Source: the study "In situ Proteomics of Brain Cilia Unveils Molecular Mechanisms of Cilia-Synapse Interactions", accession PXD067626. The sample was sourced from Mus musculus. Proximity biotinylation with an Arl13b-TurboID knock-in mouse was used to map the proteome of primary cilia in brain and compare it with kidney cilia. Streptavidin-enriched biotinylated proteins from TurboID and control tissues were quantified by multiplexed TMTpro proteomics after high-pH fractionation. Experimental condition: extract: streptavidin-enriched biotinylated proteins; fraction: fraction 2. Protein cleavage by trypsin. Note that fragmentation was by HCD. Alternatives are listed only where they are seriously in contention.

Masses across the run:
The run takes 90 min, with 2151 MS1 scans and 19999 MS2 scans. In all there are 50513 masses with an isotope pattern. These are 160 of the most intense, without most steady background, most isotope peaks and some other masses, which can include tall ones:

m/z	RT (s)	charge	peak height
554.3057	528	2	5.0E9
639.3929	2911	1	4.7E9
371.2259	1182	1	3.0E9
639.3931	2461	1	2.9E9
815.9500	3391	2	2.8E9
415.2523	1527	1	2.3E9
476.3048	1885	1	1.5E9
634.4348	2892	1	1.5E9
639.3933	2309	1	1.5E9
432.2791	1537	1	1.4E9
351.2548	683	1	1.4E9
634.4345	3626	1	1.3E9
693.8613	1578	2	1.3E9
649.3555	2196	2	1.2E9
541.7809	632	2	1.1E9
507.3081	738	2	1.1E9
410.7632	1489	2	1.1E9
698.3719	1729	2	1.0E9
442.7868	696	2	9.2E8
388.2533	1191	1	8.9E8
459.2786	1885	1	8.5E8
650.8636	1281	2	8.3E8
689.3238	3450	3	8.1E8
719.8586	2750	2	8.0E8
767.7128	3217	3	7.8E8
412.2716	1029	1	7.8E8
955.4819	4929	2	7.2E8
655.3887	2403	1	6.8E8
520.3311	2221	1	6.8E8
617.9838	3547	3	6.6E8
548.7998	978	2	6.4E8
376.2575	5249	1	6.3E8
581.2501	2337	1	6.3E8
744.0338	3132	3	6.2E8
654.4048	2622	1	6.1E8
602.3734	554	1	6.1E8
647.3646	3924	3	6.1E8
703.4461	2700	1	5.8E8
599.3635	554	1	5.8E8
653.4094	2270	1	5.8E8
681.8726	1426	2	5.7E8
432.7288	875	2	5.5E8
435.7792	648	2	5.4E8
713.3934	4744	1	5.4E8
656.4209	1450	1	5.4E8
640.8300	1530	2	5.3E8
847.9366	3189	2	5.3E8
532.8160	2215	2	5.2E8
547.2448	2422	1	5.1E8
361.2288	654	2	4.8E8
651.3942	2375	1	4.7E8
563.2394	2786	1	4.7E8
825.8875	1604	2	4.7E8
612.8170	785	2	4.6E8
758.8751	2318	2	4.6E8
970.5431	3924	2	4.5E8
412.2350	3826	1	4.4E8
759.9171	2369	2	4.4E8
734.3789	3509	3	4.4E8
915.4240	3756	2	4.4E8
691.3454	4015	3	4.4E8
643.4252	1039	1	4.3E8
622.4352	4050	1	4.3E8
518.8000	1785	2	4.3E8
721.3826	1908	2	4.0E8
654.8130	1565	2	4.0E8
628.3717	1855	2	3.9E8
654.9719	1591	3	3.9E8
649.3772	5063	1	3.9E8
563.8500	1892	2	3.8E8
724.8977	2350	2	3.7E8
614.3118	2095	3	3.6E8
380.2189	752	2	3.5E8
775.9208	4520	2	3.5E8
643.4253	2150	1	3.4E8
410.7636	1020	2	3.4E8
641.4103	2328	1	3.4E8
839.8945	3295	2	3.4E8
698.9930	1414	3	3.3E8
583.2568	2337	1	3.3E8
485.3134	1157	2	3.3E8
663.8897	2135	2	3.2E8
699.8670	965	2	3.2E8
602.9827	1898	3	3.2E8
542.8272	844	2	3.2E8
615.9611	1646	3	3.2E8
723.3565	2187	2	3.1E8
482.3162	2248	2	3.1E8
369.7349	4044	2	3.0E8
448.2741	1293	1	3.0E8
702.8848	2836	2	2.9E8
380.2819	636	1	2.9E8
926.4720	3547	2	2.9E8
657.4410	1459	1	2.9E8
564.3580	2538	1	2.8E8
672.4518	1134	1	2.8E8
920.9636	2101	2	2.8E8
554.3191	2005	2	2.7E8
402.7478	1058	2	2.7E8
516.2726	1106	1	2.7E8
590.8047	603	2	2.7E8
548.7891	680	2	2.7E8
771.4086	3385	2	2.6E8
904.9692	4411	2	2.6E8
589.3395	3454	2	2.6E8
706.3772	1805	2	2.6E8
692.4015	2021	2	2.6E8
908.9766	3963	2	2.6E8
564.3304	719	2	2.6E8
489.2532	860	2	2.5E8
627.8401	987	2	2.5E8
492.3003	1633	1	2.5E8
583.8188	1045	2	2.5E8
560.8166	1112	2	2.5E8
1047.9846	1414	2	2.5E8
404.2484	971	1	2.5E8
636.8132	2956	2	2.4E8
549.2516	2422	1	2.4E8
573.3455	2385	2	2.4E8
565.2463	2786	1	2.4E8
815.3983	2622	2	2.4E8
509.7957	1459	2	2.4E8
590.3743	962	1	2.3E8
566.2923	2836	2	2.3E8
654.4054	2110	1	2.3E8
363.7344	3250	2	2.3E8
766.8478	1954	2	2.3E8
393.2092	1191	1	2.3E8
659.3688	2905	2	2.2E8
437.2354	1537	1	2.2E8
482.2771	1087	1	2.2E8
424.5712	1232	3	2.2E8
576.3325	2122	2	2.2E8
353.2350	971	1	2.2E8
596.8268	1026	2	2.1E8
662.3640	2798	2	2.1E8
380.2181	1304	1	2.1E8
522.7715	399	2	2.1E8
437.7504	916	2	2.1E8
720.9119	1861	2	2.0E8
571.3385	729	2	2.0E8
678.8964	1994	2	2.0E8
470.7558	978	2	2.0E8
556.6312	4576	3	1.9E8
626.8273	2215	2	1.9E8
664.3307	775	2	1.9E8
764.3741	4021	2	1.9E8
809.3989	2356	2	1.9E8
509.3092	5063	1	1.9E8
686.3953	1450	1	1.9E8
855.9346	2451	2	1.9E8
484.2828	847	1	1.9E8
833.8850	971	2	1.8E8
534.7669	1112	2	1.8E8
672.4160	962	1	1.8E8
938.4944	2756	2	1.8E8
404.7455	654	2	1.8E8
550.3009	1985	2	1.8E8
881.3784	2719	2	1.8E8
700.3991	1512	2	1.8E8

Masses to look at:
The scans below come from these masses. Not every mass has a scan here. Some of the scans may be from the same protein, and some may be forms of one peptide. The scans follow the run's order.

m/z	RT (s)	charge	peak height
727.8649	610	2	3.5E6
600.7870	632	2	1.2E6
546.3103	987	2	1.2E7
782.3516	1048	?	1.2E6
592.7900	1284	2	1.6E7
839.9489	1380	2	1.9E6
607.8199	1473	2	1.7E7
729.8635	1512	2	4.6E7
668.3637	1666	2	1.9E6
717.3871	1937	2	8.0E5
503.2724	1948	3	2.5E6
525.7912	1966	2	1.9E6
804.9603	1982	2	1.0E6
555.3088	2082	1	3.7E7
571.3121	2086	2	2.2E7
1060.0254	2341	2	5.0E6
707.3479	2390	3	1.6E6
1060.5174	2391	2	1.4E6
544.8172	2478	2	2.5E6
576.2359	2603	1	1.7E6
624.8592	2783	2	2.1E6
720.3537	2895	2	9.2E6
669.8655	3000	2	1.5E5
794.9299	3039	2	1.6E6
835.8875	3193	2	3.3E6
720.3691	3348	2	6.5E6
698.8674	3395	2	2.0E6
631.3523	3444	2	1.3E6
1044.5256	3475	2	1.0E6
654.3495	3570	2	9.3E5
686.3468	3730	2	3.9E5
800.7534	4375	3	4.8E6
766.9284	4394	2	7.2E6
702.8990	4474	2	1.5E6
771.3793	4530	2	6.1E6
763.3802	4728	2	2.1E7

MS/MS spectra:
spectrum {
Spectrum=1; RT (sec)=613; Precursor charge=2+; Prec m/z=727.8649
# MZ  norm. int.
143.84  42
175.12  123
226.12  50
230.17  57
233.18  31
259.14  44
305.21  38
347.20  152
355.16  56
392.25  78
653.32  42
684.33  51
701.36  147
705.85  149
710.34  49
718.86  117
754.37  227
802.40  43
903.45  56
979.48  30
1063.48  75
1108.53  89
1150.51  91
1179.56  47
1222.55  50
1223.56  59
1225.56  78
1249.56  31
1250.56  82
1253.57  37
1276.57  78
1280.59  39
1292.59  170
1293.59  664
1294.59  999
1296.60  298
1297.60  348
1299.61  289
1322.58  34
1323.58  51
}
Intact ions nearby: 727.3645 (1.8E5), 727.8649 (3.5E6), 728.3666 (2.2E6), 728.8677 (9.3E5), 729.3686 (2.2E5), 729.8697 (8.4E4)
Proposed sequence: [+304.2071]-SC[+57.0215]TTPQEATR
Confidence: near certain
Protein: Trifunctional enzyme subunit alpha, mitochondrial (Hadha, Q8BMS1)
Ions assigned:
- b(4), 754.37
- y(3), 347.20
- y(6), 701.36
- y(1), 175.12
- precursor-H2O^2, 718.86
- b(7), 1108.53
- b(1), 392.25
- y(9), 1063.48
- y(8), 903.45
- internal PQE, 355.16
- y(6)-NH3, 684.33
- b(8), 1179.56
- y(2)-NH3, 259.14
- y(7), 802.40
- b(3), 653.32
- cleaved tag, 305.21
- b(6), 979.48

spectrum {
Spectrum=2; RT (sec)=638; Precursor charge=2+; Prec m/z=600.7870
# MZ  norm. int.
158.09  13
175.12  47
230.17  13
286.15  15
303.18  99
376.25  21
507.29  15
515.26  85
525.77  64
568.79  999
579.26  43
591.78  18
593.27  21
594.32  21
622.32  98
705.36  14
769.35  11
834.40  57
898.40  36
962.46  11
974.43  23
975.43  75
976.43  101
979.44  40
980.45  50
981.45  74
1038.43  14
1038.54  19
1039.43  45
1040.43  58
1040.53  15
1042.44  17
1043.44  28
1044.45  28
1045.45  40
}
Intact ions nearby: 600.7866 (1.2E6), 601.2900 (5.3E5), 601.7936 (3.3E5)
Proposed sequence: [+304.2071]-AMDM[+15.9949]EQR
Confidence: near certain
Protein: Glutaminase kidney isoform, mitochondrial (Gls, D3Z7P3)
Ions assigned:
- precursor-CH4SO^2, 568.79
- y(2), 303.18
- b(3), 622.32
- y(4)-CH4SO, 515.26
- b(5)-CH4SO, 834.40
- y(1), 175.12
- y(4), 579.26
- b(5), 898.40
- a(3), 594.32
- b(1), 376.25
- precursor-H2O^2, 591.78
- y(2)-NH3, 286.15
- b(2), 507.29
- b(4)-CH4SO, 705.36
- y(1)-NH3, 158.09
- b(4), 769.35
- b(6)-CH4SO, 962.46

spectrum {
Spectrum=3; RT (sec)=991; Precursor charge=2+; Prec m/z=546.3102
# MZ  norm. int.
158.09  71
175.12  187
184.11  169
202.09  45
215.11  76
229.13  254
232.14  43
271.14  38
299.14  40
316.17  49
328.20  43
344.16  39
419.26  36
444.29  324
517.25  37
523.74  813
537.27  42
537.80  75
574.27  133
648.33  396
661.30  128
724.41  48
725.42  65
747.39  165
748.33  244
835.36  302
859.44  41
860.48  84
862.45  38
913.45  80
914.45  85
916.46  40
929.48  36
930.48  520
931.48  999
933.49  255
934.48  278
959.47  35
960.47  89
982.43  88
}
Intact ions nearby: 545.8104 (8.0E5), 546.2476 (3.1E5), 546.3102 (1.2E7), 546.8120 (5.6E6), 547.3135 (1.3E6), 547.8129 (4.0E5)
Proposed sequence: [+304.2071]-NNDVIGR
Confidence: near certain
Protein: Focal adhesion kinase 1 (Ptk2, P34152)
Ions assigned:
- b(3), 648.33
- y(4), 444.29
- y(1), 175.12
- b(4), 747.39
- b(5), 860.48
- y(2)-NH3, 215.11
- precursor-NH3^2, 537.80
- y(1)-NH3, 158.09
- y(2), 232.14
- y(3)-NH3, 328.20
- b(1), 419.26

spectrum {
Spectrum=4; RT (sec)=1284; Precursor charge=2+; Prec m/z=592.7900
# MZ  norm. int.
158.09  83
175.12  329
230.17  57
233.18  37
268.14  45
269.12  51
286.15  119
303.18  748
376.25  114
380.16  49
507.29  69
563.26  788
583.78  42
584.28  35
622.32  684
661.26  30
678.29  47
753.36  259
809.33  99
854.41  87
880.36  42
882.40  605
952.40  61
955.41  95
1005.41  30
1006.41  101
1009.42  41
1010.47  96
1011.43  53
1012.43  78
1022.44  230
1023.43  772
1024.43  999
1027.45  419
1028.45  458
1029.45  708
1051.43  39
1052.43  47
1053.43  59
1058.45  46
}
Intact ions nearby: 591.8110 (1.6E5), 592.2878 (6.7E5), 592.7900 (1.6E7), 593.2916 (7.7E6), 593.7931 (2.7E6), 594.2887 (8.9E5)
Relative to scan 2, the neutral mass is about 15.99 Da lighter. The peaks in common include scan 2's b(1), b(2), b(3), y(1) and y(2). Moved by the same mass: scan 2's b(4) to 753.36, b(5) to 882.40, y(4) to 563.26.
Proposed sequence: [+304.2071]-AMDMEQR
Confidence: near certain
Protein: Glutaminase kidney isoform, mitochondrial (Gls, D3Z7P3)
Ions assigned:
- y(4), 563.26
- y(2), 303.18
- b(3), 622.32
- b(5), 882.40
- y(1), 175.12
- b(4), 753.36
- y(2)-NH3, 286.15
- b(1), 376.25
- y(6), 809.33
- b(6), 1010.47
- a(5), 854.41
- y(1)-NH3, 158.09
- b(2), 507.29
- y(5), 678.29
- precursor-H2O^2, 583.78
- precursor-NH3^2, 584.28
- y(5)-NH3, 661.26

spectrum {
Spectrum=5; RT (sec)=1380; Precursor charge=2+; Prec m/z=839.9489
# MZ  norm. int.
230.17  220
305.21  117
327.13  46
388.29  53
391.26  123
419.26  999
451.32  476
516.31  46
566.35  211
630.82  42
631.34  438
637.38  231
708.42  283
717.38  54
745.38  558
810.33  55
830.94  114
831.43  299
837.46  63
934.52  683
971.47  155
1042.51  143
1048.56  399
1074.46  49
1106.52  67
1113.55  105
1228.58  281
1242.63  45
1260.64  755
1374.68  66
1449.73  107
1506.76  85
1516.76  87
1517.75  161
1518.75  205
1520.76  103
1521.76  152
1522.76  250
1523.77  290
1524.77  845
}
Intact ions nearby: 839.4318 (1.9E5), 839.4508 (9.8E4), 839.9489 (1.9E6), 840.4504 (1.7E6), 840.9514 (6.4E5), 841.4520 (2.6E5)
Proposed sequence: [+304.2071]-NPDNPEAADK[+304.2071]
Confidence: near certain
Protein: DnaJ homolog subfamily C member 5 (Dnajc5, P60904)
Ions assigned:
- b(1), 419.26
- y(9), 1260.64
- y(6), 934.52
- b(4), 745.38
- y(1), 451.32
- b(3), 631.34
- y(7), 1048.56
- precursor-NH3^2, 831.43
- y(4), 708.42
- b(9), 1228.58
- y(3), 637.38
- y(2), 566.35
- b(6), 971.47
- b(7), 1042.51
- a(1), 391.26
- cleaved tag, 305.21
- precursor-H2O^2, 830.94
- b(8), 1113.55
- y(5), 837.46
- a(4), 717.38
- b(2), 516.31
- internal PDN, 327.13
- y(9)-H2O, 1242.63
- y(9)^2, 630.82

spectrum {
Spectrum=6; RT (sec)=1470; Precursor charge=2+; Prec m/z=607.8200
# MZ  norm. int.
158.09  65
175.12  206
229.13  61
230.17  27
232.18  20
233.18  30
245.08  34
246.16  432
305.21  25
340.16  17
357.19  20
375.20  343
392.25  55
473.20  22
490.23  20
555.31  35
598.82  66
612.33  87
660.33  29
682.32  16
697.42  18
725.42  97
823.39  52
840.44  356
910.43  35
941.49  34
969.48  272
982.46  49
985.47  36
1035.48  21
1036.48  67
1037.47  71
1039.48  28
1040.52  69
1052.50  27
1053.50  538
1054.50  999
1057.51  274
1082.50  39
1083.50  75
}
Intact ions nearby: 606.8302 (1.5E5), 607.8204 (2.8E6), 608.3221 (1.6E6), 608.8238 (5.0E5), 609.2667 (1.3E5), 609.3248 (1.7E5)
Proposed sequence: [+304.2071]-SYGIDEAR
Confidence: near certain
Protein: a variant or close relative of Focal adhesion kinase 1 (Ptk2, P34152)
Ions assigned:
- y(2), 246.16
- b(5), 840.44
- y(3), 375.20
- b(6), 969.48
- y(1), 175.12
- b(4), 725.42
- b(3), 612.33
- b(7), 1040.52
- precursor-H2O^2, 598.82
- y(1)-NH3, 158.09
- y(2)-NH3, 229.13
- b(1), 392.25
- y(7), 823.39
- b(2), 555.31
- internal DE, 245.08
- a(6), 941.49
- y(6), 660.33
- cleaved tag, 305.21
- y(4)-NH3, 473.20
- y(4), 490.23
- y(3)-H2O, 357.19
- a(4), 697.42

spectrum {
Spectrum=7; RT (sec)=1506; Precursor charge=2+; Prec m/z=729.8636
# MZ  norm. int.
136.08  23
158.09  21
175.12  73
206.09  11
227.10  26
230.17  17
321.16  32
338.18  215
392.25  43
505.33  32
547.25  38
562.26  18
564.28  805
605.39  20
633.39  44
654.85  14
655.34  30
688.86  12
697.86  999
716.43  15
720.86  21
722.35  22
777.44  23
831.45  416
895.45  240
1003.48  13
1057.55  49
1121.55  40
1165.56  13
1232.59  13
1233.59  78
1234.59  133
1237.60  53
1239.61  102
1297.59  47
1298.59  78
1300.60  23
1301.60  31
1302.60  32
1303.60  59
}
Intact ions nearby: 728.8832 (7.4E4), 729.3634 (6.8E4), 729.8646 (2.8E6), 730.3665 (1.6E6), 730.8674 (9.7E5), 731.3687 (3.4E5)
Proposed sequence: [+304.2071]-SLQM[+15.9949]DPEYR
Confidence: near certain
Protein: Vesicle-fusing ATPase (Nsf, P46460)
Ions assigned:
- precursor-CH4SO^2, 697.86
- y(4), 564.28
- b(5)-CH4SO, 831.45
- b(5), 895.45
- y(2), 338.18
- y(1), 175.12
- b(7)-CH4SO, 1057.55
- b(3), 633.39
- b(1), 392.25
- b(7), 1121.55
- y(4)-NH3, 547.25
- b(2), 505.33
- y(2)-NH3, 321.16
- internal PE, 227.10
- Imm-Y, 136.08
- y(1)-NH3, 158.09
- precursor-H2O^2, 720.86
- a(3), 605.39
- b(4)-CH4SO, 716.43
- y(8)-CH4SO, 1003.48

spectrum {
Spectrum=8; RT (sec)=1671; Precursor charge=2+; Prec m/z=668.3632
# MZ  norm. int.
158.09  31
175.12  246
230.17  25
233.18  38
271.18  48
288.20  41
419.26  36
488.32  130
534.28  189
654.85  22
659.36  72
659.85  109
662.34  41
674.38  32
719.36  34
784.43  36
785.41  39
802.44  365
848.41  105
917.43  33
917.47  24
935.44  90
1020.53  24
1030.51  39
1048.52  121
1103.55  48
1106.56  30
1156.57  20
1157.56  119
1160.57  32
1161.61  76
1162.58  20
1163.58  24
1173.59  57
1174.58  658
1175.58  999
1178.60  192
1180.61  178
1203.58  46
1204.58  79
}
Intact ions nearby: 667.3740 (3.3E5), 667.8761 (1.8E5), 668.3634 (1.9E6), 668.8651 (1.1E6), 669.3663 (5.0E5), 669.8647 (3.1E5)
Proposed sequence: [+304.2071]-NDQGESLIR
Confidence: near certain
Protein: Protein MON2 homolog (Mon2, Q80TL7)
Ions assigned:
- y(7), 802.44
- y(1), 175.12
- b(2), 534.28
- y(4), 488.32
- b(7), 1048.52
- precursor-NH3^2, 659.85
- b(5), 848.41
- b(6), 935.44
- b(8), 1161.61
- precursor-H2O^2, 659.36
- y(2)-NH3, 271.18
- y(2), 288.20
- b(3), 662.34
- y(7)-NH3, 785.41
- b(7)-H2O, 1030.51
- b(1), 419.26
- y(7)-H2O, 784.43
- b(4), 719.36
- b(6)-H2O, 917.43
- y(6), 674.38
- y(1)-NH3, 158.09
- y(8), 917.47
- a(7), 1020.53

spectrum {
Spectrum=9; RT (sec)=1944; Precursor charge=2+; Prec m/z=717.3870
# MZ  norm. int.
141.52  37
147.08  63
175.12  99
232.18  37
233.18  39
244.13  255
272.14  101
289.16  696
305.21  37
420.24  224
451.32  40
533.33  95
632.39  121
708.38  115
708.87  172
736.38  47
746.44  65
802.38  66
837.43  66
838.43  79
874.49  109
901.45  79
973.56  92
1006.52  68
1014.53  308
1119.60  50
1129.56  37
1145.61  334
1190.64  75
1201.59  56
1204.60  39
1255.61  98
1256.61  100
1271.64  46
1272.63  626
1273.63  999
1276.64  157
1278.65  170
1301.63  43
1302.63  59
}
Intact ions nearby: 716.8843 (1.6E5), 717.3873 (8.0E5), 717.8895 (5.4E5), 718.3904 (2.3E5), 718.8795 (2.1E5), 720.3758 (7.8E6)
Proposed sequence: [+304.2071]-DIVNQVGDNR
Confidence: near certain
Protein: Cytoplasmic dynein 2 heavy chain 1 (Dync2h1, Q45VK7)
Ions assigned:
- y(2), 289.16
- b(8), 1145.61
- y(9), 1014.53
- b(1), 420.24
- precursor-NH3^2, 708.87
- b(3), 632.39
- precursor-H2O^2, 708.38
- b(5), 874.49
- y(2)-NH3, 272.14
- y(1), 175.12
- b(2), 533.33
- b(6), 973.56
- y(8), 901.45
- y(7), 802.38
- b(4), 746.44
- cleaved tag, 305.21

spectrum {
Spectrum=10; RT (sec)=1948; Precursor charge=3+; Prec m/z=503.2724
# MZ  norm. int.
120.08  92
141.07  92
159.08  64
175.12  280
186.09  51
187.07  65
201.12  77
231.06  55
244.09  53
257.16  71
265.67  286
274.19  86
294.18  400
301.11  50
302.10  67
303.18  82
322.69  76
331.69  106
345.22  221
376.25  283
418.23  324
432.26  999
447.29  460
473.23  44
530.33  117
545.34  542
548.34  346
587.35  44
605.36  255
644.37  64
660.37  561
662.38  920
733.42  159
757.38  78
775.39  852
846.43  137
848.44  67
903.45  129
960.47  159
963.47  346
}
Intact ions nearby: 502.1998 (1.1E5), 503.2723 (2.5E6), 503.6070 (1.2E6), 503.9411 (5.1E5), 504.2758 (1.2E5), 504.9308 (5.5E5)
Proposed sequence: [+304.2071]-AATGGADDLSAVR
Confidence: near certain
Protein: FHF complex subunit HOOK-interacting protein 1B (Fhip1b, Q3U2I3)
Ions assigned:
- y(4), 432.26
- b(5), 662.38
- y(7), 775.39
- y(6), 660.37
- y(5), 545.34
- b(2), 447.29
- b(3), 548.34
- b(8), 963.47
- b(1), 376.25
- y(1), 175.12
- b(4), 605.36
- y(3), 345.22
- y(10), 960.47
- b(6), 733.42
- y(8), 846.43
- y(9), 903.45
- b(3)-H2O, 530.33
- internal TG-H2O, 141.07
- y(2), 274.19
- y(7)-H2O, 757.38
- internal LS, 201.12
- y(2)-NH3, 257.16
- b(7), 848.44
- internal ADD, 302.10
- internal AD, 187.07
- b(5)-H2O, 644.37
- internal TG, 159.08
- internal DD, 231.06
- internal GAD, 244.09
- internal GGA, 186.09
- internal GGAD, 301.11
- b(4)-H2O, 587.35

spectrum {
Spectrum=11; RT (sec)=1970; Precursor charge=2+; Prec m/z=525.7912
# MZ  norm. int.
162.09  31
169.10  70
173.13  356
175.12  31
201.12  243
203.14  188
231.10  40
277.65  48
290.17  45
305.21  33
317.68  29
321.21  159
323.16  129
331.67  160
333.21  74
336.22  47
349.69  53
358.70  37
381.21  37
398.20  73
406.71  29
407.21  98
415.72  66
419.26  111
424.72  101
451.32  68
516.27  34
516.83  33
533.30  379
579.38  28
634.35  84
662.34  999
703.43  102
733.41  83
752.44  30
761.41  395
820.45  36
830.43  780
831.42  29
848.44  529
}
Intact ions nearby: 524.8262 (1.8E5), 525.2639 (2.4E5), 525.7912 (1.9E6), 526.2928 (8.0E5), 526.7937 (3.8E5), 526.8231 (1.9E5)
Proposed sequence: [+304.2071]-NNEVSLA
Confidence: near certain
Protein: Protein MON2 homolog (Mon2, Q80TL7)
Ions assigned:
- b(3), 662.34
- b(5)-H2O, 830.43
- b(5), 848.44
- b(4), 761.41
- b(2), 533.30
- internal SL-CO, 173.13
- internal SL, 201.12
- y(2), 203.14
- b(1), 419.26
- a(3), 634.35
- a(4), 733.41
- y(3), 290.17
- a(5), 820.45
- b(2)-NH3, 516.27
- cleaved tag, 305.21
- b(5)-NH3, 831.42

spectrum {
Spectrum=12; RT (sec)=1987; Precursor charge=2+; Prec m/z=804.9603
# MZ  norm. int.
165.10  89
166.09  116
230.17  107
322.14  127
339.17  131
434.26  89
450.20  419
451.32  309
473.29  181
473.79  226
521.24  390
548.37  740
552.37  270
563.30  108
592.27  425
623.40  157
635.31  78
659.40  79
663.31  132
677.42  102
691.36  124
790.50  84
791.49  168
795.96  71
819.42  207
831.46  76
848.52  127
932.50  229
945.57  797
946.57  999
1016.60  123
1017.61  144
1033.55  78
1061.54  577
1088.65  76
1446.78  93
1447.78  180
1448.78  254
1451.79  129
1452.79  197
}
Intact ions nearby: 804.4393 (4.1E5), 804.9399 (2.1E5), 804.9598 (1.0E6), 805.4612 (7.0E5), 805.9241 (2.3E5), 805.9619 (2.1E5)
Proposed sequence: [+304.2071]-EEQQLEPK[+304.2071]
Confidence: near certain
Protein: Stromal membrane-associated protein 1 (Smap1, Q91VZ6)
Ions assigned:
- y(2), 548.37
- b(6), 1061.54
- y(1), 451.32
- b(5), 932.50
- b(4), 819.42
- b(3), 691.36
- b(2), 563.30
- y(3), 677.42
- b(1), 434.26
- y(4), 790.50
- y(3)-H2O, 659.40
- a(6), 1033.55
- precursor-H2O^2, 795.96

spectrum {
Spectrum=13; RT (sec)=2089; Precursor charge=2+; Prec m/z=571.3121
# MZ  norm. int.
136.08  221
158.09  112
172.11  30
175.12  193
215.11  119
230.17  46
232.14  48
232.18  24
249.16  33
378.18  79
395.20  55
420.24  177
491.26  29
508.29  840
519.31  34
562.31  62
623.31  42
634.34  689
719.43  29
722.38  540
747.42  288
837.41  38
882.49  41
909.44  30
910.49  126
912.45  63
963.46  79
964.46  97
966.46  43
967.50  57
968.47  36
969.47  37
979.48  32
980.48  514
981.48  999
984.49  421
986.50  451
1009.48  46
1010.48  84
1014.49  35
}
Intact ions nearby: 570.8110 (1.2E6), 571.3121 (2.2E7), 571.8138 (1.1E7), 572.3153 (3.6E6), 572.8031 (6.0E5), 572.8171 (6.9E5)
Proposed sequence: [+304.2071]-DVDLYGR
Confidence: near certain
Protein: FHF complex subunit HOOK-interacting protein 1B (Fhip1b, Q3U2I3)
Ions assigned:
- y(4), 508.29
- b(3), 634.34
- y(6), 722.38
- b(4), 747.42
- Imm-Y, 136.08
- y(1), 175.12
- b(1), 420.24
- b(5), 910.49
- y(2)-NH3, 215.11
- y(1)-NH3, 158.09
- y(3)-NH3, 378.18
- precursor-H2O^2, 562.31
- b(6), 967.50
- y(3), 395.20
- y(2), 232.14
- y(5), 623.31
- a(5), 882.49
- b(2), 519.31
- a(4), 719.43
- y(4)-NH3, 491.26

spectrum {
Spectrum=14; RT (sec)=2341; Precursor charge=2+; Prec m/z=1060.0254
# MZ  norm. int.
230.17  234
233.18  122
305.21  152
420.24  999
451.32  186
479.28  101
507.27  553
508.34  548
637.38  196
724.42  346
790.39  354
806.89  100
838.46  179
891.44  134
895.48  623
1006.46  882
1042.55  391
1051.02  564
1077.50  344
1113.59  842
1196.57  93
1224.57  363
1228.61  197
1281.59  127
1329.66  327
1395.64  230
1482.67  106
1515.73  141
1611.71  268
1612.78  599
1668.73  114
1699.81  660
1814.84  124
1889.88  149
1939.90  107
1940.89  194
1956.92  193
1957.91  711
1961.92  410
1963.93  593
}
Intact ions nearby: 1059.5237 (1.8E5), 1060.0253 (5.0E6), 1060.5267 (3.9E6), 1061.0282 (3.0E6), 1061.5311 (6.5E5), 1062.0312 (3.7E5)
Proposed sequence: [+304.2071]-DSPGETDAFGNSEGK[+304.2071]
Confidence: near certain
Protein: Glutaminase kidney isoform, mitochondrial (Gls, D3Z7P3)
Ions assigned:
- b(1), 420.24
- b(7), 1006.46
- y(8), 1113.59
- y(14), 1699.81
- y(6), 895.48
- y(13), 1612.78
- precursor-H2O^2, 1051.02
- b(2), 507.27
- y(2), 508.34
- y(7), 1042.55
- b(9), 1224.57
- b(5), 790.39
- y(4), 724.42
- b(8), 1077.50
- y(10), 1329.66
- b(13), 1611.71
- b(11), 1395.64
- y(9), 1228.61
- y(3), 637.38
- y(1), 451.32
- y(5), 838.46
- cleaved tag, 305.21
- y(12), 1515.73
- b(6), 891.44
- b(10), 1281.59
- b(14), 1668.73
- b(12), 1482.67
- a(2), 479.28
- y(13)^2, 806.89
- a(9), 1196.57

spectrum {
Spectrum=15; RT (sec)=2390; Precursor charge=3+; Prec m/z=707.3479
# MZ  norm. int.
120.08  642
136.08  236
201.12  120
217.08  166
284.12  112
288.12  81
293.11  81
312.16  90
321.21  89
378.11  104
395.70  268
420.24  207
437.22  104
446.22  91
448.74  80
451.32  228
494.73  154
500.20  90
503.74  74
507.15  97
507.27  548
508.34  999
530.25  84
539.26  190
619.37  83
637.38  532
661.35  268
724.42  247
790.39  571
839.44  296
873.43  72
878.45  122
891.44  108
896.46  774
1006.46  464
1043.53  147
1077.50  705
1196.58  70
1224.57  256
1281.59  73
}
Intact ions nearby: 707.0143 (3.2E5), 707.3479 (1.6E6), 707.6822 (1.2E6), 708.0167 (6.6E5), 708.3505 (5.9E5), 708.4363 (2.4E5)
Against scan 14, this peptide measures about 0.99 Da heavier. Shared peaks include that scan's b(7), b(8), b(9), b(10), y(1), y(2), y(3) and y(4). Moved by the same mass: scan 14's y(5) to 839.44, y(6) to 896.46, y(7) to 1043.53.
Proposed sequence: [+304.2071]-DSPGETDAFGN[+0.9840]SEGK[+304.2071]
Confidence: near certain
Protein: Glutaminase kidney isoform, mitochondrial (Gls, D3Z7P3)
Ions assigned:
- y(2), 508.34
- y(6), 896.46
- b(8), 1077.50
- Imm-F, 120.08
- b(5), 790.39
- b(2), 507.27
- y(3), 637.38
- b(7), 1006.46
- y(5), 839.44
- b(4), 661.35
- b(9), 1224.57
- y(4), 724.42
- y(1), 451.32
- b(1), 420.24
- internal TD, 217.08
- y(7), 1043.53
- y(6)-H2O, 878.45
- internal PGE, 284.12
- b(6), 891.44
- internal PGETD, 500.20
- y(3)-H2O, 619.37
- internal GET, 288.12
- y(6)^2, 448.74
- b(10), 1281.59
- b(6)-H2O, 873.43
- a(9), 1196.58

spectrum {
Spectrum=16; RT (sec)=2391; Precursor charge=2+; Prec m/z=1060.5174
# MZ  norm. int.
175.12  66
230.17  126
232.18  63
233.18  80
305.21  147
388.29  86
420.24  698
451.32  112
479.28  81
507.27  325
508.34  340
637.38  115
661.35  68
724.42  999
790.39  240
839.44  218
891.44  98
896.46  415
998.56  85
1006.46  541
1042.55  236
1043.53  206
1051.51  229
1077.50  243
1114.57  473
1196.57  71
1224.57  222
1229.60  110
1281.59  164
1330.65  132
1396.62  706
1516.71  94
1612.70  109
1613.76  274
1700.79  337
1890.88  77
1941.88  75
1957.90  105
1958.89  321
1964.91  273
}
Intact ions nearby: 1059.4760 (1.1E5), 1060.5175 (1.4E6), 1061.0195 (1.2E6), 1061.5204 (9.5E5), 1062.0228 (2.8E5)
The same neutral mass as scan 15, at another charge and at about the same time. Recurring here: that scan's b(10), y(1), y(2), y(3), y(4), y(5), y(6) and y(7).
Proposed sequence: [+304.2071]-DSPGETDAFGN[+0.9840]SEGK[+304.2071]
Confidence: near certain
Protein: Glutaminase kidney isoform, mitochondrial (Gls, D3Z7P3)
Ions assigned:
- y(4), 724.42
- b(11), 1396.62
- b(1), 420.24
- b(7), 1006.46
- y(8), 1114.57
- y(6), 896.46
- y(2), 508.34
- y(14), 1700.79
- b(2), 507.27
- y(13), 1613.76
- b(8), 1077.50
- b(5), 790.39
- precursor-H2O^2, 1051.51
- b(9), 1224.57
- y(5), 839.44
- y(7), 1043.53
- b(10), 1281.59
- cleaved tag, 305.21
- y(10), 1330.65
- y(3), 637.38
- y(1), 451.32
- y(9), 1229.60
- b(13), 1612.70
- b(6), 891.44
- y(12), 1516.71
- a(2), 479.28
- a(9), 1196.57
- b(4), 661.35

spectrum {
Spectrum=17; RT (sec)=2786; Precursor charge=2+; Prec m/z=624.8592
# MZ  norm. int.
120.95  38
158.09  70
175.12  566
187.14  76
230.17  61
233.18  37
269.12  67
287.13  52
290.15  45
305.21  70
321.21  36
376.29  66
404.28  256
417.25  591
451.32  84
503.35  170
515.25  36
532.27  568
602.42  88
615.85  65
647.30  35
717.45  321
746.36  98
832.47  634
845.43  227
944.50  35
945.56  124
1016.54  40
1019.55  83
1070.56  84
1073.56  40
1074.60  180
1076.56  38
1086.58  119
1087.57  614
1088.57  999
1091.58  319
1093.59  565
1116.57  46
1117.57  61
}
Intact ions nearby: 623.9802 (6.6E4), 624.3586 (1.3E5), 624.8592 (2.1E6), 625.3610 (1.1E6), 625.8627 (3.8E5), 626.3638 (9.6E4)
Proposed sequence: [+304.2071]-VVVDDIER
Confidence: near certain
Protein: Vesicle-fusing ATPase (Nsf, P46460)
Ions assigned:
- b(5), 832.47
- y(3), 417.25
- y(4), 532.27
- y(1), 175.12
- b(4), 717.45
- b(1), 404.28
- y(7), 845.43
- b(7), 1074.60
- b(2), 503.35
- b(6), 945.56
- y(6), 746.36
- b(3), 602.42
- cleaved tag, 305.21
- y(1)-NH3, 158.09
- a(1), 376.29
- precursor-H2O^2, 615.85
- y(2)-NH3, 287.13
- y(4)-NH3, 515.25
- y(5), 647.30

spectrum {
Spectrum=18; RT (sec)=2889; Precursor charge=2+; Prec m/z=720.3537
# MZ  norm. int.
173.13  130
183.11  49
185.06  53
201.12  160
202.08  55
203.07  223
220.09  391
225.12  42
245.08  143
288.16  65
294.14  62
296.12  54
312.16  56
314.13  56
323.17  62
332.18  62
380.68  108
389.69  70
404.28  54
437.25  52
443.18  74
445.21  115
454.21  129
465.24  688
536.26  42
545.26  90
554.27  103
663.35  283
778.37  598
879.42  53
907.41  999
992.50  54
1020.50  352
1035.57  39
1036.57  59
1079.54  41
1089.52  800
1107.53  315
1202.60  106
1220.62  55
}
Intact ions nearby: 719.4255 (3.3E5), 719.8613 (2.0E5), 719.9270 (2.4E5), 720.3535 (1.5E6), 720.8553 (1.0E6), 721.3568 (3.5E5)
Proposed sequence: [+304.2071]-C[+57.0215]PTDELSLSN
Confidence: near certain
Protein: Vesicle-fusing ATPase (Nsf, P46460)
Ions assigned:
- b(5), 907.41
- b(7)-H2O, 1089.52
- b(1), 465.24
- b(4), 778.37
- y(2), 220.09
- b(6), 1020.50
- b(7), 1107.53
- b(3), 663.35
- y(2)-NH3, 203.07
- internal LS, 201.12
- internal DE, 245.08
- internal LS-CO, 173.13
- b(8)-H2O, 1202.60
- internal PTDE, 443.18
- internal SLS, 288.16
- internal PTD, 314.13
- y(2)-H2O, 202.08
- b(8), 1220.62
- a(6), 992.50
- internal PTD-H2O, 296.12
- a(5), 879.42
- a(1), 437.25
- internal LS-H2O, 183.11
- a(7), 1079.54

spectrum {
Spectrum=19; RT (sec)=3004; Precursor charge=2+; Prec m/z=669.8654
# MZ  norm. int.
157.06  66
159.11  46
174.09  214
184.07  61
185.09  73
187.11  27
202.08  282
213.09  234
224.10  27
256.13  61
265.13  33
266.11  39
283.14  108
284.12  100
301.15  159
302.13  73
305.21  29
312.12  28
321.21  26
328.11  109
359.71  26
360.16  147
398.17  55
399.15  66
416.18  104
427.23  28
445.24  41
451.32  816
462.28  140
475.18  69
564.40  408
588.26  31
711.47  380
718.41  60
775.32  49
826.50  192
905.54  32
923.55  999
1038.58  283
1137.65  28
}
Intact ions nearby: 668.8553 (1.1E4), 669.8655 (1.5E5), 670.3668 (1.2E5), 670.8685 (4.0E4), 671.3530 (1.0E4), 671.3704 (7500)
Proposed sequence: NSVDPDFIK[+304.2071]
Confidence: near certain
Protein: Cytoplasmic dynein 2 heavy chain 1 (Dync2h1, Q45VK7)
Ions assigned:
- y(5), 923.55
- y(1), 451.32
- y(2), 564.40
- y(3), 711.47
- y(6), 1038.58
- b(2), 202.08
- internal DP, 213.09
- a(2), 174.09
- y(4), 826.50
- b(3), 301.15
- internal PDF, 360.16
- y(5)^2, 462.28
- internal DPD, 328.11
- b(3)-H2O, 283.14
- b(4), 416.18
- b(3)-NH3, 284.12
- internal SVD, 302.13
- internal DP-CO, 185.09
- internal DPDF, 475.18
- b(4)-NH3, 399.15
- b(2)-H2O, 184.07
- b(4)-H2O, 398.17
- b(7), 775.32
- internal SV-CO, 159.11
- y(5)-H2O, 905.54
- cleaved tag, 305.21
- y(7), 1137.65
- internal SV, 187.11

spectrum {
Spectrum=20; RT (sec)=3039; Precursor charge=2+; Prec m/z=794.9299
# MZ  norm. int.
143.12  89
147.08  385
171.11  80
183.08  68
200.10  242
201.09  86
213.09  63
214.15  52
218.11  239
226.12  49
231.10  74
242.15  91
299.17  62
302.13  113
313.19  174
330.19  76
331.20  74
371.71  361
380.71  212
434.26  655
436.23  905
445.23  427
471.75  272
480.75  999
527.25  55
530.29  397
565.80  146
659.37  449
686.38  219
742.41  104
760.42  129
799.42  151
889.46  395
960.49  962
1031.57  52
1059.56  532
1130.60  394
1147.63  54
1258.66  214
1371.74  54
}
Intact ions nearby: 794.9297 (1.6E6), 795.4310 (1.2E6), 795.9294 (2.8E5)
Proposed sequence: [+304.2071]-EPQTEAVAQLAQ
Confidence: near certain
Protein: Calcium-binding protein 39 (Cab39, Q06138)
Ions assigned:
- b(6), 960.49
- b(1), 434.26
- b(7), 1059.56
- b(3), 659.37
- b(5), 889.46
- b(8), 1130.60
- y(1), 147.08
- y(2)-H2O, 200.10
- y(2), 218.11
- b(9), 1258.66
- y(3)-H2O, 313.19
- b(4), 760.42
- internal TEA, 302.13
- b(4)-H2O, 742.41
- internal QL, 242.15
- internal AV-CO, 143.12
- y(2)-NH3, 201.09
- internal AV, 171.11
- internal TE, 231.10
- y(3), 331.20
- internal TE-H2O, 213.09
- internal VAQ, 299.17
- internal PQTEA, 527.25
- b(10), 1371.74
- internal QL-CO, 214.15
- a(7), 1031.57
- internal PQ, 226.12

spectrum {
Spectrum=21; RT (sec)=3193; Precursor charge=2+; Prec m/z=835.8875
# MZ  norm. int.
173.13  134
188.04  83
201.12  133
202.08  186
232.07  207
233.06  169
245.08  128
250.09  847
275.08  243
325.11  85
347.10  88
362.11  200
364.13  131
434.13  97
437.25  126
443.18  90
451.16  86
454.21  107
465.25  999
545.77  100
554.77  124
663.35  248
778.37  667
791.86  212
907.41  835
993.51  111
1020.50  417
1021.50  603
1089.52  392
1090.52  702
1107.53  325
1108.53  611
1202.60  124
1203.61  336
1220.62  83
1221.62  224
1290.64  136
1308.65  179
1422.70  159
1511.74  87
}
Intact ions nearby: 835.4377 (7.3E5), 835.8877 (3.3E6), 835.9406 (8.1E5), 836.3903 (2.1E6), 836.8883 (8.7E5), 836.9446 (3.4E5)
Against scan 18, the neutral mass is about 231.07 Da heavier. Recurring here: scan 18's b(1), b(3), b(4), b(5), b(6), b(7) and b(8). Shifted by that mass: scan 18's y(2) to 451.16 (y(4) here).
Proposed sequence: [+304.2071]-C[+57.0215]PTDELSLSNC[+57.0215]A
Confidence: near certain
Protein: Vesicle-fusing ATPase (Nsf, P46460)
Ions assigned:
- b(1), 465.25
- y(2), 250.09
- b(5), 907.41
- b(4), 778.37
- b(6), 1020.50
- b(7)-H2O, 1089.52
- b(7), 1107.53
- b(3), 663.35
- internal NC[+57.0215], 275.08
- y(2)-H2O, 232.07
- internal SNC[+57.0215], 362.11
- internal SN, 202.08
- internal LS-CO, 173.13
- internal LS, 201.12
- y(3), 364.13
- internal DE, 245.08
- a(1), 437.25
- b(8)-H2O, 1202.60
- y(4)-NH3, 434.13
- internal PTDE, 443.18
- y(3)-NH3, 347.10
- y(4), 451.16
- b(8), 1220.62

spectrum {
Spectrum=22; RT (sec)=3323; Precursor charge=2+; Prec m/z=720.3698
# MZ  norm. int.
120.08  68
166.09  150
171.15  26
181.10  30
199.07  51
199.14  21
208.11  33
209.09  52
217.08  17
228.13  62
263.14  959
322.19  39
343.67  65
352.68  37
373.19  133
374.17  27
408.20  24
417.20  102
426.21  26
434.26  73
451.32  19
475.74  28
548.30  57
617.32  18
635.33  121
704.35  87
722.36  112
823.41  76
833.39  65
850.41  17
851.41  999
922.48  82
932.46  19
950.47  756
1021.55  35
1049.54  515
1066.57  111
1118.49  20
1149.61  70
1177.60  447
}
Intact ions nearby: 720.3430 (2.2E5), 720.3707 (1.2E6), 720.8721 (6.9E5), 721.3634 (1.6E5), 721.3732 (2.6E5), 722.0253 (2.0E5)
Proposed sequence: [+304.2071]-ENSSEVVQPF
Confidence: near certain
Protein: Protein MON2 homolog (Mon2, Q80TL7)
Ions assigned:
- b(5), 851.41
- y(2), 263.14
- b(6), 950.47
- b(7), 1049.54
- b(8), 1177.60
- y(1), 166.09
- y(3)-H2O, 373.19
- b(3), 635.33
- b(4), 722.36
- b(4)-H2O, 704.35
- a(6), 922.48
- a(5), 823.41
- b(1), 434.26
- a(8), 1149.61
- Imm-F, 120.08
- b(5)-H2O, 833.39
- internal VQ, 228.13
- b(2), 548.30
- internal SE-H2O, 199.07
- a(7), 1021.55
- y(3)-NH3, 374.17
- internal VV-CO, 171.15
- internal VV, 199.14
- b(6)-H2O, 932.46
- b(3)-H2O, 617.32
- internal SE, 217.08

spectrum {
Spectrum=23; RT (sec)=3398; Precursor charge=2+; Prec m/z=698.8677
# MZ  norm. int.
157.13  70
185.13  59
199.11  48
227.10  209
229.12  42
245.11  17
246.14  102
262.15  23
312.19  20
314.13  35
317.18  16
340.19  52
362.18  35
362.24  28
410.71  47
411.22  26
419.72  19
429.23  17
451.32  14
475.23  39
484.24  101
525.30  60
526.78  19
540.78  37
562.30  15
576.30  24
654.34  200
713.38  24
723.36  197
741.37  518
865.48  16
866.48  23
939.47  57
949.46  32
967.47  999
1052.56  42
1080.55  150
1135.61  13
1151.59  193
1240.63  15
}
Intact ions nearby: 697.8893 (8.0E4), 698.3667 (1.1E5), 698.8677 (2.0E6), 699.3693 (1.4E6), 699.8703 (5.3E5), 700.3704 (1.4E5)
Proposed sequence: [+304.2071]-GYESPEIALN
Confidence: near certain
Protein: Calcium-binding protein 39 (Cab39, Q06138)
Ions assigned:
- b(6), 967.47
- b(4), 741.37
- internal PE, 227.10
- b(3), 654.34
- b(4)-H2O, 723.36
- b(8), 1151.59
- b(7), 1080.55
- y(2), 246.14
- internal IA-CO, 157.13
- b(2), 525.30
- internal IA, 185.13
- a(6), 939.47
- internal PEI, 340.19
- internal PE-CO, 199.11
- a(7), 1052.56
- y(2)-NH3, 229.12
- internal ESP, 314.13
- b(6)-H2O, 949.46
- b(1), 362.24
- internal PEIA, 411.22
- a(4), 713.38
- y(3), 317.18

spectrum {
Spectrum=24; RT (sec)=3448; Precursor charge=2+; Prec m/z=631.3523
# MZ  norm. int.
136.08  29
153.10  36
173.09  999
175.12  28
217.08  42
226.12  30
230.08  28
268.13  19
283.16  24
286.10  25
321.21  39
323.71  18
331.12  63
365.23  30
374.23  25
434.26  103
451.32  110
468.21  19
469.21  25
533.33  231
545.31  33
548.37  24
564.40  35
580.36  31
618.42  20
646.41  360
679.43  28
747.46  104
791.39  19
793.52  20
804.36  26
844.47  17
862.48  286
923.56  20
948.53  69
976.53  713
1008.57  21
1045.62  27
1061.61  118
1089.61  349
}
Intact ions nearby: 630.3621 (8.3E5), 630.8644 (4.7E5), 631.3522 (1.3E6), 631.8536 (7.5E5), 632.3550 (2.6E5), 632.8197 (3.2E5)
Proposed sequence: [+304.2071]-EVITDNLPG
Confidence: near certain
Protein: Vesicular inhibitory amino acid transporter (Slc32a1, O35633)
Ions assigned:
- y(2), 173.09
- b(6), 976.53
- b(3), 646.41
- b(7), 1089.61
- b(5), 862.48
- b(2), 533.33
- a(7), 1061.61
- b(4), 747.46
- b(1), 434.26
- a(6), 948.53
- internal TDN, 331.12
- internal TD, 217.08
- internal DN, 230.08
- a(3), 618.42
- b(5)-H2O, 844.47

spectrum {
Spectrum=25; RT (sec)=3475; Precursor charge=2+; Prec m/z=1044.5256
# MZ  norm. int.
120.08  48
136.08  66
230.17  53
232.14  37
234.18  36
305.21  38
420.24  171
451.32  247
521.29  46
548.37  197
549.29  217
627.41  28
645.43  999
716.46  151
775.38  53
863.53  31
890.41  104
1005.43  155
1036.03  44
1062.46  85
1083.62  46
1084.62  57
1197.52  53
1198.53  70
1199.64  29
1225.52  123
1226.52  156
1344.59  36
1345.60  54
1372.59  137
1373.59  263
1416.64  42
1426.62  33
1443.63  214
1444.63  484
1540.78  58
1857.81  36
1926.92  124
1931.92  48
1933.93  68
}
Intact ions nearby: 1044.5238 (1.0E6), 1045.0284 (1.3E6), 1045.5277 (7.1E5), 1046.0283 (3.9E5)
Proposed sequence: [+304.2071]-DEPEDDGYFAPPK[+304.2071]
Confidence: near certain
Protein: DNA topoisomerase 1 (Top1, Q04750)
Ions assigned:
- y(3), 645.43
- y(1), 451.32
- b(2), 549.29
- b(10), 1443.63
- y(2), 548.37
- b(1), 420.24
- b(8) 13C, 1226.52
- b(6), 1005.43
- y(4), 716.46
- b(9), 1372.59
- b(8), 1225.52
- b(5), 890.41
- b(7), 1062.46
- a(8) 13C, 1198.53
- Imm-Y, 136.08
- y(7) 13C, 1084.62
- a(9) 13C, 1345.60
- a(8), 1197.52
- b(4), 775.38
- Imm-F, 120.08
- a(2), 521.29
- y(7), 1083.62
- cleaved tag, 305.21
- a(9), 1344.59
- y(5), 863.53
- y(3)-H2O, 627.41

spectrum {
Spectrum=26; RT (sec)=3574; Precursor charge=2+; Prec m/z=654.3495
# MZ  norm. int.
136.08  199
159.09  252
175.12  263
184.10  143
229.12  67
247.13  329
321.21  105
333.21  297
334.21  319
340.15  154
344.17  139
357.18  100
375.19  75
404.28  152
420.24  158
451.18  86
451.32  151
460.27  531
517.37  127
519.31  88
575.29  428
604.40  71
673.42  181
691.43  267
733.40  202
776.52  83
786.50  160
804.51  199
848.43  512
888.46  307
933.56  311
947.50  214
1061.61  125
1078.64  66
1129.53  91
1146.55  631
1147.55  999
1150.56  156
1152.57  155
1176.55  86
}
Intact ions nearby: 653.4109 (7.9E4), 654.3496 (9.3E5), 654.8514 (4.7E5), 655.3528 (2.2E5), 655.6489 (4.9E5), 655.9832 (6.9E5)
Proposed sequence: [+304.2071]-DVVDDVWR
Confidence: near certain
Protein: Cytoplasmic dynein 2 heavy chain 1 (Dync2h1, Q45VK7)
Ions assigned:
- y(3), 460.27
- b(5), 848.43
- y(4), 575.29
- y(7), 888.46
- y(1), 175.12
- Imm-W, 159.09
- b(6), 947.50
- b(4), 733.40
- b(1), 420.24
- y(2)-NH3, 344.17
- b(2), 519.31

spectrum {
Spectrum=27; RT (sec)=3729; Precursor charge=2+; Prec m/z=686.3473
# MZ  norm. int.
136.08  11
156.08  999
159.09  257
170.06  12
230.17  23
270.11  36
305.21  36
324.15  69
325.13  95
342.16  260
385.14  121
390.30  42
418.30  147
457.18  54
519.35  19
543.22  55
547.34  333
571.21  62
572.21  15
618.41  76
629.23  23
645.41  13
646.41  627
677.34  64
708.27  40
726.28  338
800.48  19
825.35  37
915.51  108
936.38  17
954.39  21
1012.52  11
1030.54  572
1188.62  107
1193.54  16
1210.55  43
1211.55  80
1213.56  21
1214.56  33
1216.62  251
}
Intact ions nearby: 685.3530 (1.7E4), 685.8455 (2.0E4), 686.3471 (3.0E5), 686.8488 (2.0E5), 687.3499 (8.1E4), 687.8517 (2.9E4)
Proposed sequence: [+304.2071]-IEVPGDDWH
Confidence: near certain
Protein: FHF complex subunit HOOK-interacting protein 1B (Fhip1b, Q3U2I3)
Ions assigned:
- y(1), 156.08
- b(3), 646.41
- b(7), 1030.54
- y(6), 726.28
- b(2), 547.34
- y(2), 342.16
- Imm-W, 159.09
- b(8), 1216.62
- b(1), 418.30
- internal PGDD, 385.14
- b(6), 915.51
- a(8), 1188.62
- a(3), 618.41
- y(2)-H2O, 324.15
- precursor-H2O^2, 677.34
- internal PGDDW, 571.21
- y(3), 457.18
- a(1), 390.30
- y(6)-H2O, 708.27
- y(7), 825.35
- internal PGD, 270.11
- cleaved tag, 305.21
- y(5), 629.23
- y(8), 954.39
- b(5), 800.48
- a(2), 519.35
- y(8)-H2O, 936.38
- y(4), 572.21
- b(7)-H2O, 1012.52

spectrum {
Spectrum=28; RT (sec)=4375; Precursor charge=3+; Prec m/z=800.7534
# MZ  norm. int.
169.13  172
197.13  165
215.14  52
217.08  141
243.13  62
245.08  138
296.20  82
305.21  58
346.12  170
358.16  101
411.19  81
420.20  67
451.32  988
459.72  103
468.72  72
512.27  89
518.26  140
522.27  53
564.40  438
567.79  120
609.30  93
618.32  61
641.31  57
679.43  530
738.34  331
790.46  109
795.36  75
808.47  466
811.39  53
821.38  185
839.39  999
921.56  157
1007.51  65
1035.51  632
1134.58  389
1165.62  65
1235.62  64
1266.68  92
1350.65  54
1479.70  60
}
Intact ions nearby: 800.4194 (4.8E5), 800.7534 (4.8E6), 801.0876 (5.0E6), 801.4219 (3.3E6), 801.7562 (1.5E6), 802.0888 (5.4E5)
Proposed sequence: [+304.2071]-C[+57.0215]GSETPVVTDELEDLK[+304.2071]
Confidence: near certain
Protein: Protein MON2 homolog (Mon2, Q80TL7)
Ions assigned:
- b(5), 839.39
- y(1), 451.32
- b(7), 1035.51
- y(3), 679.43
- y(4), 808.47
- y(2), 564.40
- b(8), 1134.58
- b(4), 738.34
- b(5)-H2O, 821.38
- internal PV-CO, 169.13
- internal TDE, 346.12
- internal PV, 197.13
- y(5), 921.56
- internal SE, 217.08
- internal DE, 245.08
- y(4)-H2O, 790.46
- internal DEL, 358.16
- b(3), 609.30
- y(8), 1266.68
- internal PVVTD, 512.27
- internal PVV, 296.20
- a(7), 1007.51
- y(7), 1165.62
- b(9), 1235.62
- internal EL, 243.13
- b(11), 1479.70
- cleaved tag, 305.21
- internal PVVTDE, 641.31
- b(10), 1350.65
- a(5), 811.39
- b(2), 522.27
- internal EL-CO, 215.14

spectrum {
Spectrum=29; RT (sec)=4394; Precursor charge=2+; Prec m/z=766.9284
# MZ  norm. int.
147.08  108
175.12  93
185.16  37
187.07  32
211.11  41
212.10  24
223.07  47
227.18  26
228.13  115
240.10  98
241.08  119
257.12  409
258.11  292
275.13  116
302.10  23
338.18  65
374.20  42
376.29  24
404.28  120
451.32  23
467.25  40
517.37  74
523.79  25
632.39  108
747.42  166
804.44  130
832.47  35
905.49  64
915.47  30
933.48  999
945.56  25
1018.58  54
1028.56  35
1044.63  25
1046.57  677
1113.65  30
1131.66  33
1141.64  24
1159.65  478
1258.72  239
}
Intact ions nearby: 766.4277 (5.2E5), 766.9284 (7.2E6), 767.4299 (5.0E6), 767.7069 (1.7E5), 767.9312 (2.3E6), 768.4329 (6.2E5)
Proposed sequence: [+304.2071]-VLDDGELLVQQ
Confidence: near certain
Protein: Vesicle-fusing ATPase (Nsf, P46460)
Ions assigned:
- b(6), 933.48
- b(7), 1046.57
- b(8), 1159.65
- y(2)-H2O, 257.12
- y(2)-NH3, 258.11
- b(9), 1258.72
- b(4), 747.42
- b(5), 804.44
- b(1), 404.28
- y(2), 275.13
- internal VQ, 228.13
- b(3), 632.39
- y(1), 147.08
- b(2), 517.37
- a(6), 905.49
- a(7), 1018.58
- y(3), 374.20
- b(7)-H2O, 1028.56
- a(8), 1131.66
- internal GE, 187.07
- b(6)-H2O, 915.47
- internal LL, 227.18
- b(8)-H2O, 1141.64
- a(1), 376.29
- internal DGE, 302.10

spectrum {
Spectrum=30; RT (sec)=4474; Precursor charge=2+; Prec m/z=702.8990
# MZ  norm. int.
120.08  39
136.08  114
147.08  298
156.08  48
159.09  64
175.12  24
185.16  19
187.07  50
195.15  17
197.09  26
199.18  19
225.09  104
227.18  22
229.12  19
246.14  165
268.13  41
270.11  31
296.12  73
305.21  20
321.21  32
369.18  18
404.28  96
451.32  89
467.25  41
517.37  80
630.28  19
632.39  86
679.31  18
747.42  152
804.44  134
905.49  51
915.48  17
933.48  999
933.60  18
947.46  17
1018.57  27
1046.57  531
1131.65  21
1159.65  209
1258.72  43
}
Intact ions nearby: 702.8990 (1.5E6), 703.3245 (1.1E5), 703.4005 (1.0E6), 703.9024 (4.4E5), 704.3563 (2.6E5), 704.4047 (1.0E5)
Compared with scan 29, this peptide measures about 128.06 Da lighter. The peaks in common include that scan's b(3), b(4), b(5), b(6), b(7), b(8), b(9) and y(1). Shifted by that mass: scan 29's y(3) to 246.14 (y(2) here).
Proposed sequence: [+304.2071]-VLDDGELLVQ
Confidence: near certain
Protein: Vesicle-fusing ATPase (Nsf, P46460)
Ions assigned:
- b(6), 933.48
- b(7), 1046.57
- y(1), 147.08
- b(8), 1159.65
- y(2), 246.14
- b(4), 747.42
- b(5), 804.44
- b(1), 404.28
- b(3), 632.39
- b(2), 517.37
- a(6), 905.49
- internal GE, 187.07
- b(9), 1258.72
- a(7), 1018.57
- internal LL, 227.18
- a(8), 1131.65
- cleaved tag, 305.21
- y(2)-NH3, 229.12
- internal LL-CO, 199.18
- b(6)-H2O, 915.48

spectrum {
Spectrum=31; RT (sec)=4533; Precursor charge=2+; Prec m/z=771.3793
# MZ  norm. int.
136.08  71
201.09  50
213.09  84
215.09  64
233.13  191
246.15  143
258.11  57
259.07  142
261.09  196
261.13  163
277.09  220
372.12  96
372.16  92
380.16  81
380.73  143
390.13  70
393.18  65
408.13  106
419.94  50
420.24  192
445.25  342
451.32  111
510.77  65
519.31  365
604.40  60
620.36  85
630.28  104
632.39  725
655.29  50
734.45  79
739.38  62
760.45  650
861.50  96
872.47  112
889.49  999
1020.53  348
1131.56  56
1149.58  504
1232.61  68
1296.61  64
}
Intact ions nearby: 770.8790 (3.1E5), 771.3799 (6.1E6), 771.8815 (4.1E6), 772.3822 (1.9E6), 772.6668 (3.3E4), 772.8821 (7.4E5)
Proposed sequence: [+304.2071]-DVLQEMEM[+15.9949]LN
Confidence: near certain
Protein: Vesicle-fusing ATPase (Nsf, P46460)
Ions assigned:
- b(5), 889.49
- b(3), 632.39
- b(4), 760.45
- b(7), 1149.58
- b(2), 519.31
- b(6), 1020.53
- internal EM[+15.9949], 277.09
- internal EM, 261.09
- b(1), 420.24
- internal M[+15.9949]L-CO, 233.13
- internal M[+15.9949]L, 261.13
- y(2), 246.15
- internal EM[+15.9949]-H2O, 259.07
- b(5)-NH3, 872.47
- internal MEM[+15.9949], 408.13
- a(5), 861.50
- internal EME-H2O, 372.12
- internal EME, 390.13
- b(8)-CH4SO, 1232.61
- y(3), 393.18
- b(8), 1296.61
- precursor-CH4SO^2, 739.38
- a(3), 604.40
- internal QE, 258.11
- b(7)-H2O, 1131.56

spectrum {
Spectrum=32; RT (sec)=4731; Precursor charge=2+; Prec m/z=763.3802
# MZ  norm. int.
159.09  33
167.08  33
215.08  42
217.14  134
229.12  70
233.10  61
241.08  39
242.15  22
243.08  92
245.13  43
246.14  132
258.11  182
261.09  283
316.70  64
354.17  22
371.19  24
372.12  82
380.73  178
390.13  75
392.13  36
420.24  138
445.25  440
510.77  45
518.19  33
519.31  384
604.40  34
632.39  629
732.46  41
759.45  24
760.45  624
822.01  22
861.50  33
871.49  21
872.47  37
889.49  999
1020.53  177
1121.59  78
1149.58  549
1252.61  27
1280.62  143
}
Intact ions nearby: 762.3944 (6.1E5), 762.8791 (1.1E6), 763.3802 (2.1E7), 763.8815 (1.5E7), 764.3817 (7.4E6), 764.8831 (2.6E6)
Against scan 31, the neutral mass is about 16.00 Da lighter. Shared peaks include that scan's b(1), b(2), b(3), b(4), b(5), b(6), b(7) and y(2). Moved by the same mass: scan 31's b(8) to 1280.62.
Proposed sequence: [+304.2071]-DVLQEMEMLN
Confidence: near certain
Protein: Vesicle-fusing ATPase (Nsf, P46460)
Ions assigned:
- b(5), 889.49
- b(3), 632.39
- b(4), 760.45
- b(7), 1149.58
- b(2), 519.31
- internal EM, 261.09
- internal QE, 258.11
- b(6), 1020.53
- b(8), 1280.62
- b(1), 420.24
- internal ML-CO, 217.14
- y(2), 246.14
- internal EM-H2O, 243.08
- internal EME-H2O, 372.12
- a(7), 1121.59
- internal EME, 390.13
- y(2)-NH3, 229.12
- internal EM-CO, 233.10
- internal ML, 245.13
- a(4), 732.46
- b(5)-NH3, 872.47
- internal MEM, 392.13
- a(3), 604.40
- a(5), 861.50
- internal QEME, 518.19
- internal LQE, 371.19
- internal LQ, 242.15
- b(5)-H2O, 871.49

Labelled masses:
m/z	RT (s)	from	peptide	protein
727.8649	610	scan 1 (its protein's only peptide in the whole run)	[+304.2071]-SC[+57.0215]TTPQEATR	Hadha (rests on one peptide)
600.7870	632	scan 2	[+304.2071]-AMDM[+15.9949]EQR	Gls
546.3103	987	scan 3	[+304.2071]-NNDVIGR	Ptk2
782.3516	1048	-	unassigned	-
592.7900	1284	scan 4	[+304.2071]-AMDMEQR	Gls
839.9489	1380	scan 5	[+304.2071]-NPDNPEAADK[+304.2071]	Dnajc5
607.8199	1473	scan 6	[+304.2071]-SYGIDEAR	a variant or close relative of Ptk2
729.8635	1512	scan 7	[+304.2071]-SLQM[+15.9949]DPEYR	Nsf
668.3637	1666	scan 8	[+304.2071]-NDQGESLIR	Mon2
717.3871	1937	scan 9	[+304.2071]-DIVNQVGDNR	Dync2h1
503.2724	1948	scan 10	[+304.2071]-AATGGADDLSAVR	Fhip1b
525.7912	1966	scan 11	[+304.2071]-NNEVSLA	Mon2
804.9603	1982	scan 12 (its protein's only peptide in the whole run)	[+304.2071]-EEQQLEPK[+304.2071]	Smap1 (rests on one peptide)
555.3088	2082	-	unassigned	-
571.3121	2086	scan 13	[+304.2071]-DVDLYGR	Fhip1b
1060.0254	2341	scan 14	[+304.2071]-DSPGETDAFGNSEGK[+304.2071]	Gls
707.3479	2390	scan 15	[+304.2071]-DSPGETDAFGN[+0.9840]SEGK[+304.2071]	Gls
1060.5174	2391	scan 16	[+304.2071]-DSPGETDAFGN[+0.9840]SEGK[+304.2071]	Gls
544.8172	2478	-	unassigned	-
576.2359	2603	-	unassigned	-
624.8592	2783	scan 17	[+304.2071]-VVVDDIER	Nsf
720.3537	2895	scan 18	[+304.2071]-C[+57.0215]PTDELSLSN	Nsf
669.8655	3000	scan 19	NSVDPDFIK[+304.2071]	Dync2h1
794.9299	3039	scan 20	[+304.2071]-EPQTEAVAQLAQ	Cab39
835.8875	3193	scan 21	[+304.2071]-C[+57.0215]PTDELSLSNC[+57.0215]A	Nsf
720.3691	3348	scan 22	[+304.2071]-ENSSEVVQPF	Mon2
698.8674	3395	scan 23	[+304.2071]-GYESPEIALN	Cab39
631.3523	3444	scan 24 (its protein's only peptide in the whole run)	[+304.2071]-EVITDNLPG	Slc32a1 (rests on one peptide)
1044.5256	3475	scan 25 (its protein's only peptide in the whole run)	[+304.2071]-DEPEDDGYFAPPK[+304.2071]	Top1 (rests on one peptide)
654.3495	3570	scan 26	[+304.2071]-DVVDDVWR	Dync2h1
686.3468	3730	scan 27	[+304.2071]-IEVPGDDWH	Fhip1b
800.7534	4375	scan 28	[+304.2071]-C[+57.0215]GSETPVVTDELEDLK[+304.2071]	Mon2
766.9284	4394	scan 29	[+304.2071]-VLDDGELLVQQ	Nsf
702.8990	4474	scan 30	[+304.2071]-VLDDGELLVQ	Nsf
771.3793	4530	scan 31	[+304.2071]-DVLQEMEM[+15.9949]LN	Nsf
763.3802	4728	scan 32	[+304.2071]-DVLQEMEMLN	Nsf

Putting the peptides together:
- Scans 2, 4, 14, 15 and 16: 2 peptides of Glutaminase kidney isoform, mitochondrial (Gls, D3Z7P3). These scans cover residues 112-126 and 581-587 of its 674 residues.
- Scans 3 and 6: 2 peptides of Focal adhesion kinase 1 (Ptk2, P34152) or of its close relatives.
- Scans 7, 17, 18, 21, 29, 30, 31 and 32: 7 peptides of Vesicle-fusing ATPase (Nsf, P46460). These scans cover residues 11-22, 517-527, 600-607, 650-659 and 717-725 of its 744 residues.
- Scans 8, 11, 22 and 28: 4 peptides of Protein MON2 homolog (Mon2, Q80TL7). These scans cover residues 62-71, 913-921, 1156-1162 and 1221-1236 of its 1715 residues.
- Scans 9, 19 and 26: 3 peptides of Cytoplasmic dynein 2 heavy chain 1 (Dync2h1, Q45VK7). These scans cover residues 229-236, 1297-1306 and 2844-2852 of its 4306 residues.
- Scans 10, 13 and 27: 3 peptides of FHF complex subunit HOOK-interacting protein 1B (Fhip1b, Q3U2I3). These scans cover residues 58-70, 276-284 and 442-448 of its 975 residues.
- Scans 20 and 23: 2 peptides of Calcium-binding protein 39 (Cab39, Q06138). These scans cover residues 61-72 and 133-142 of its 341 residues.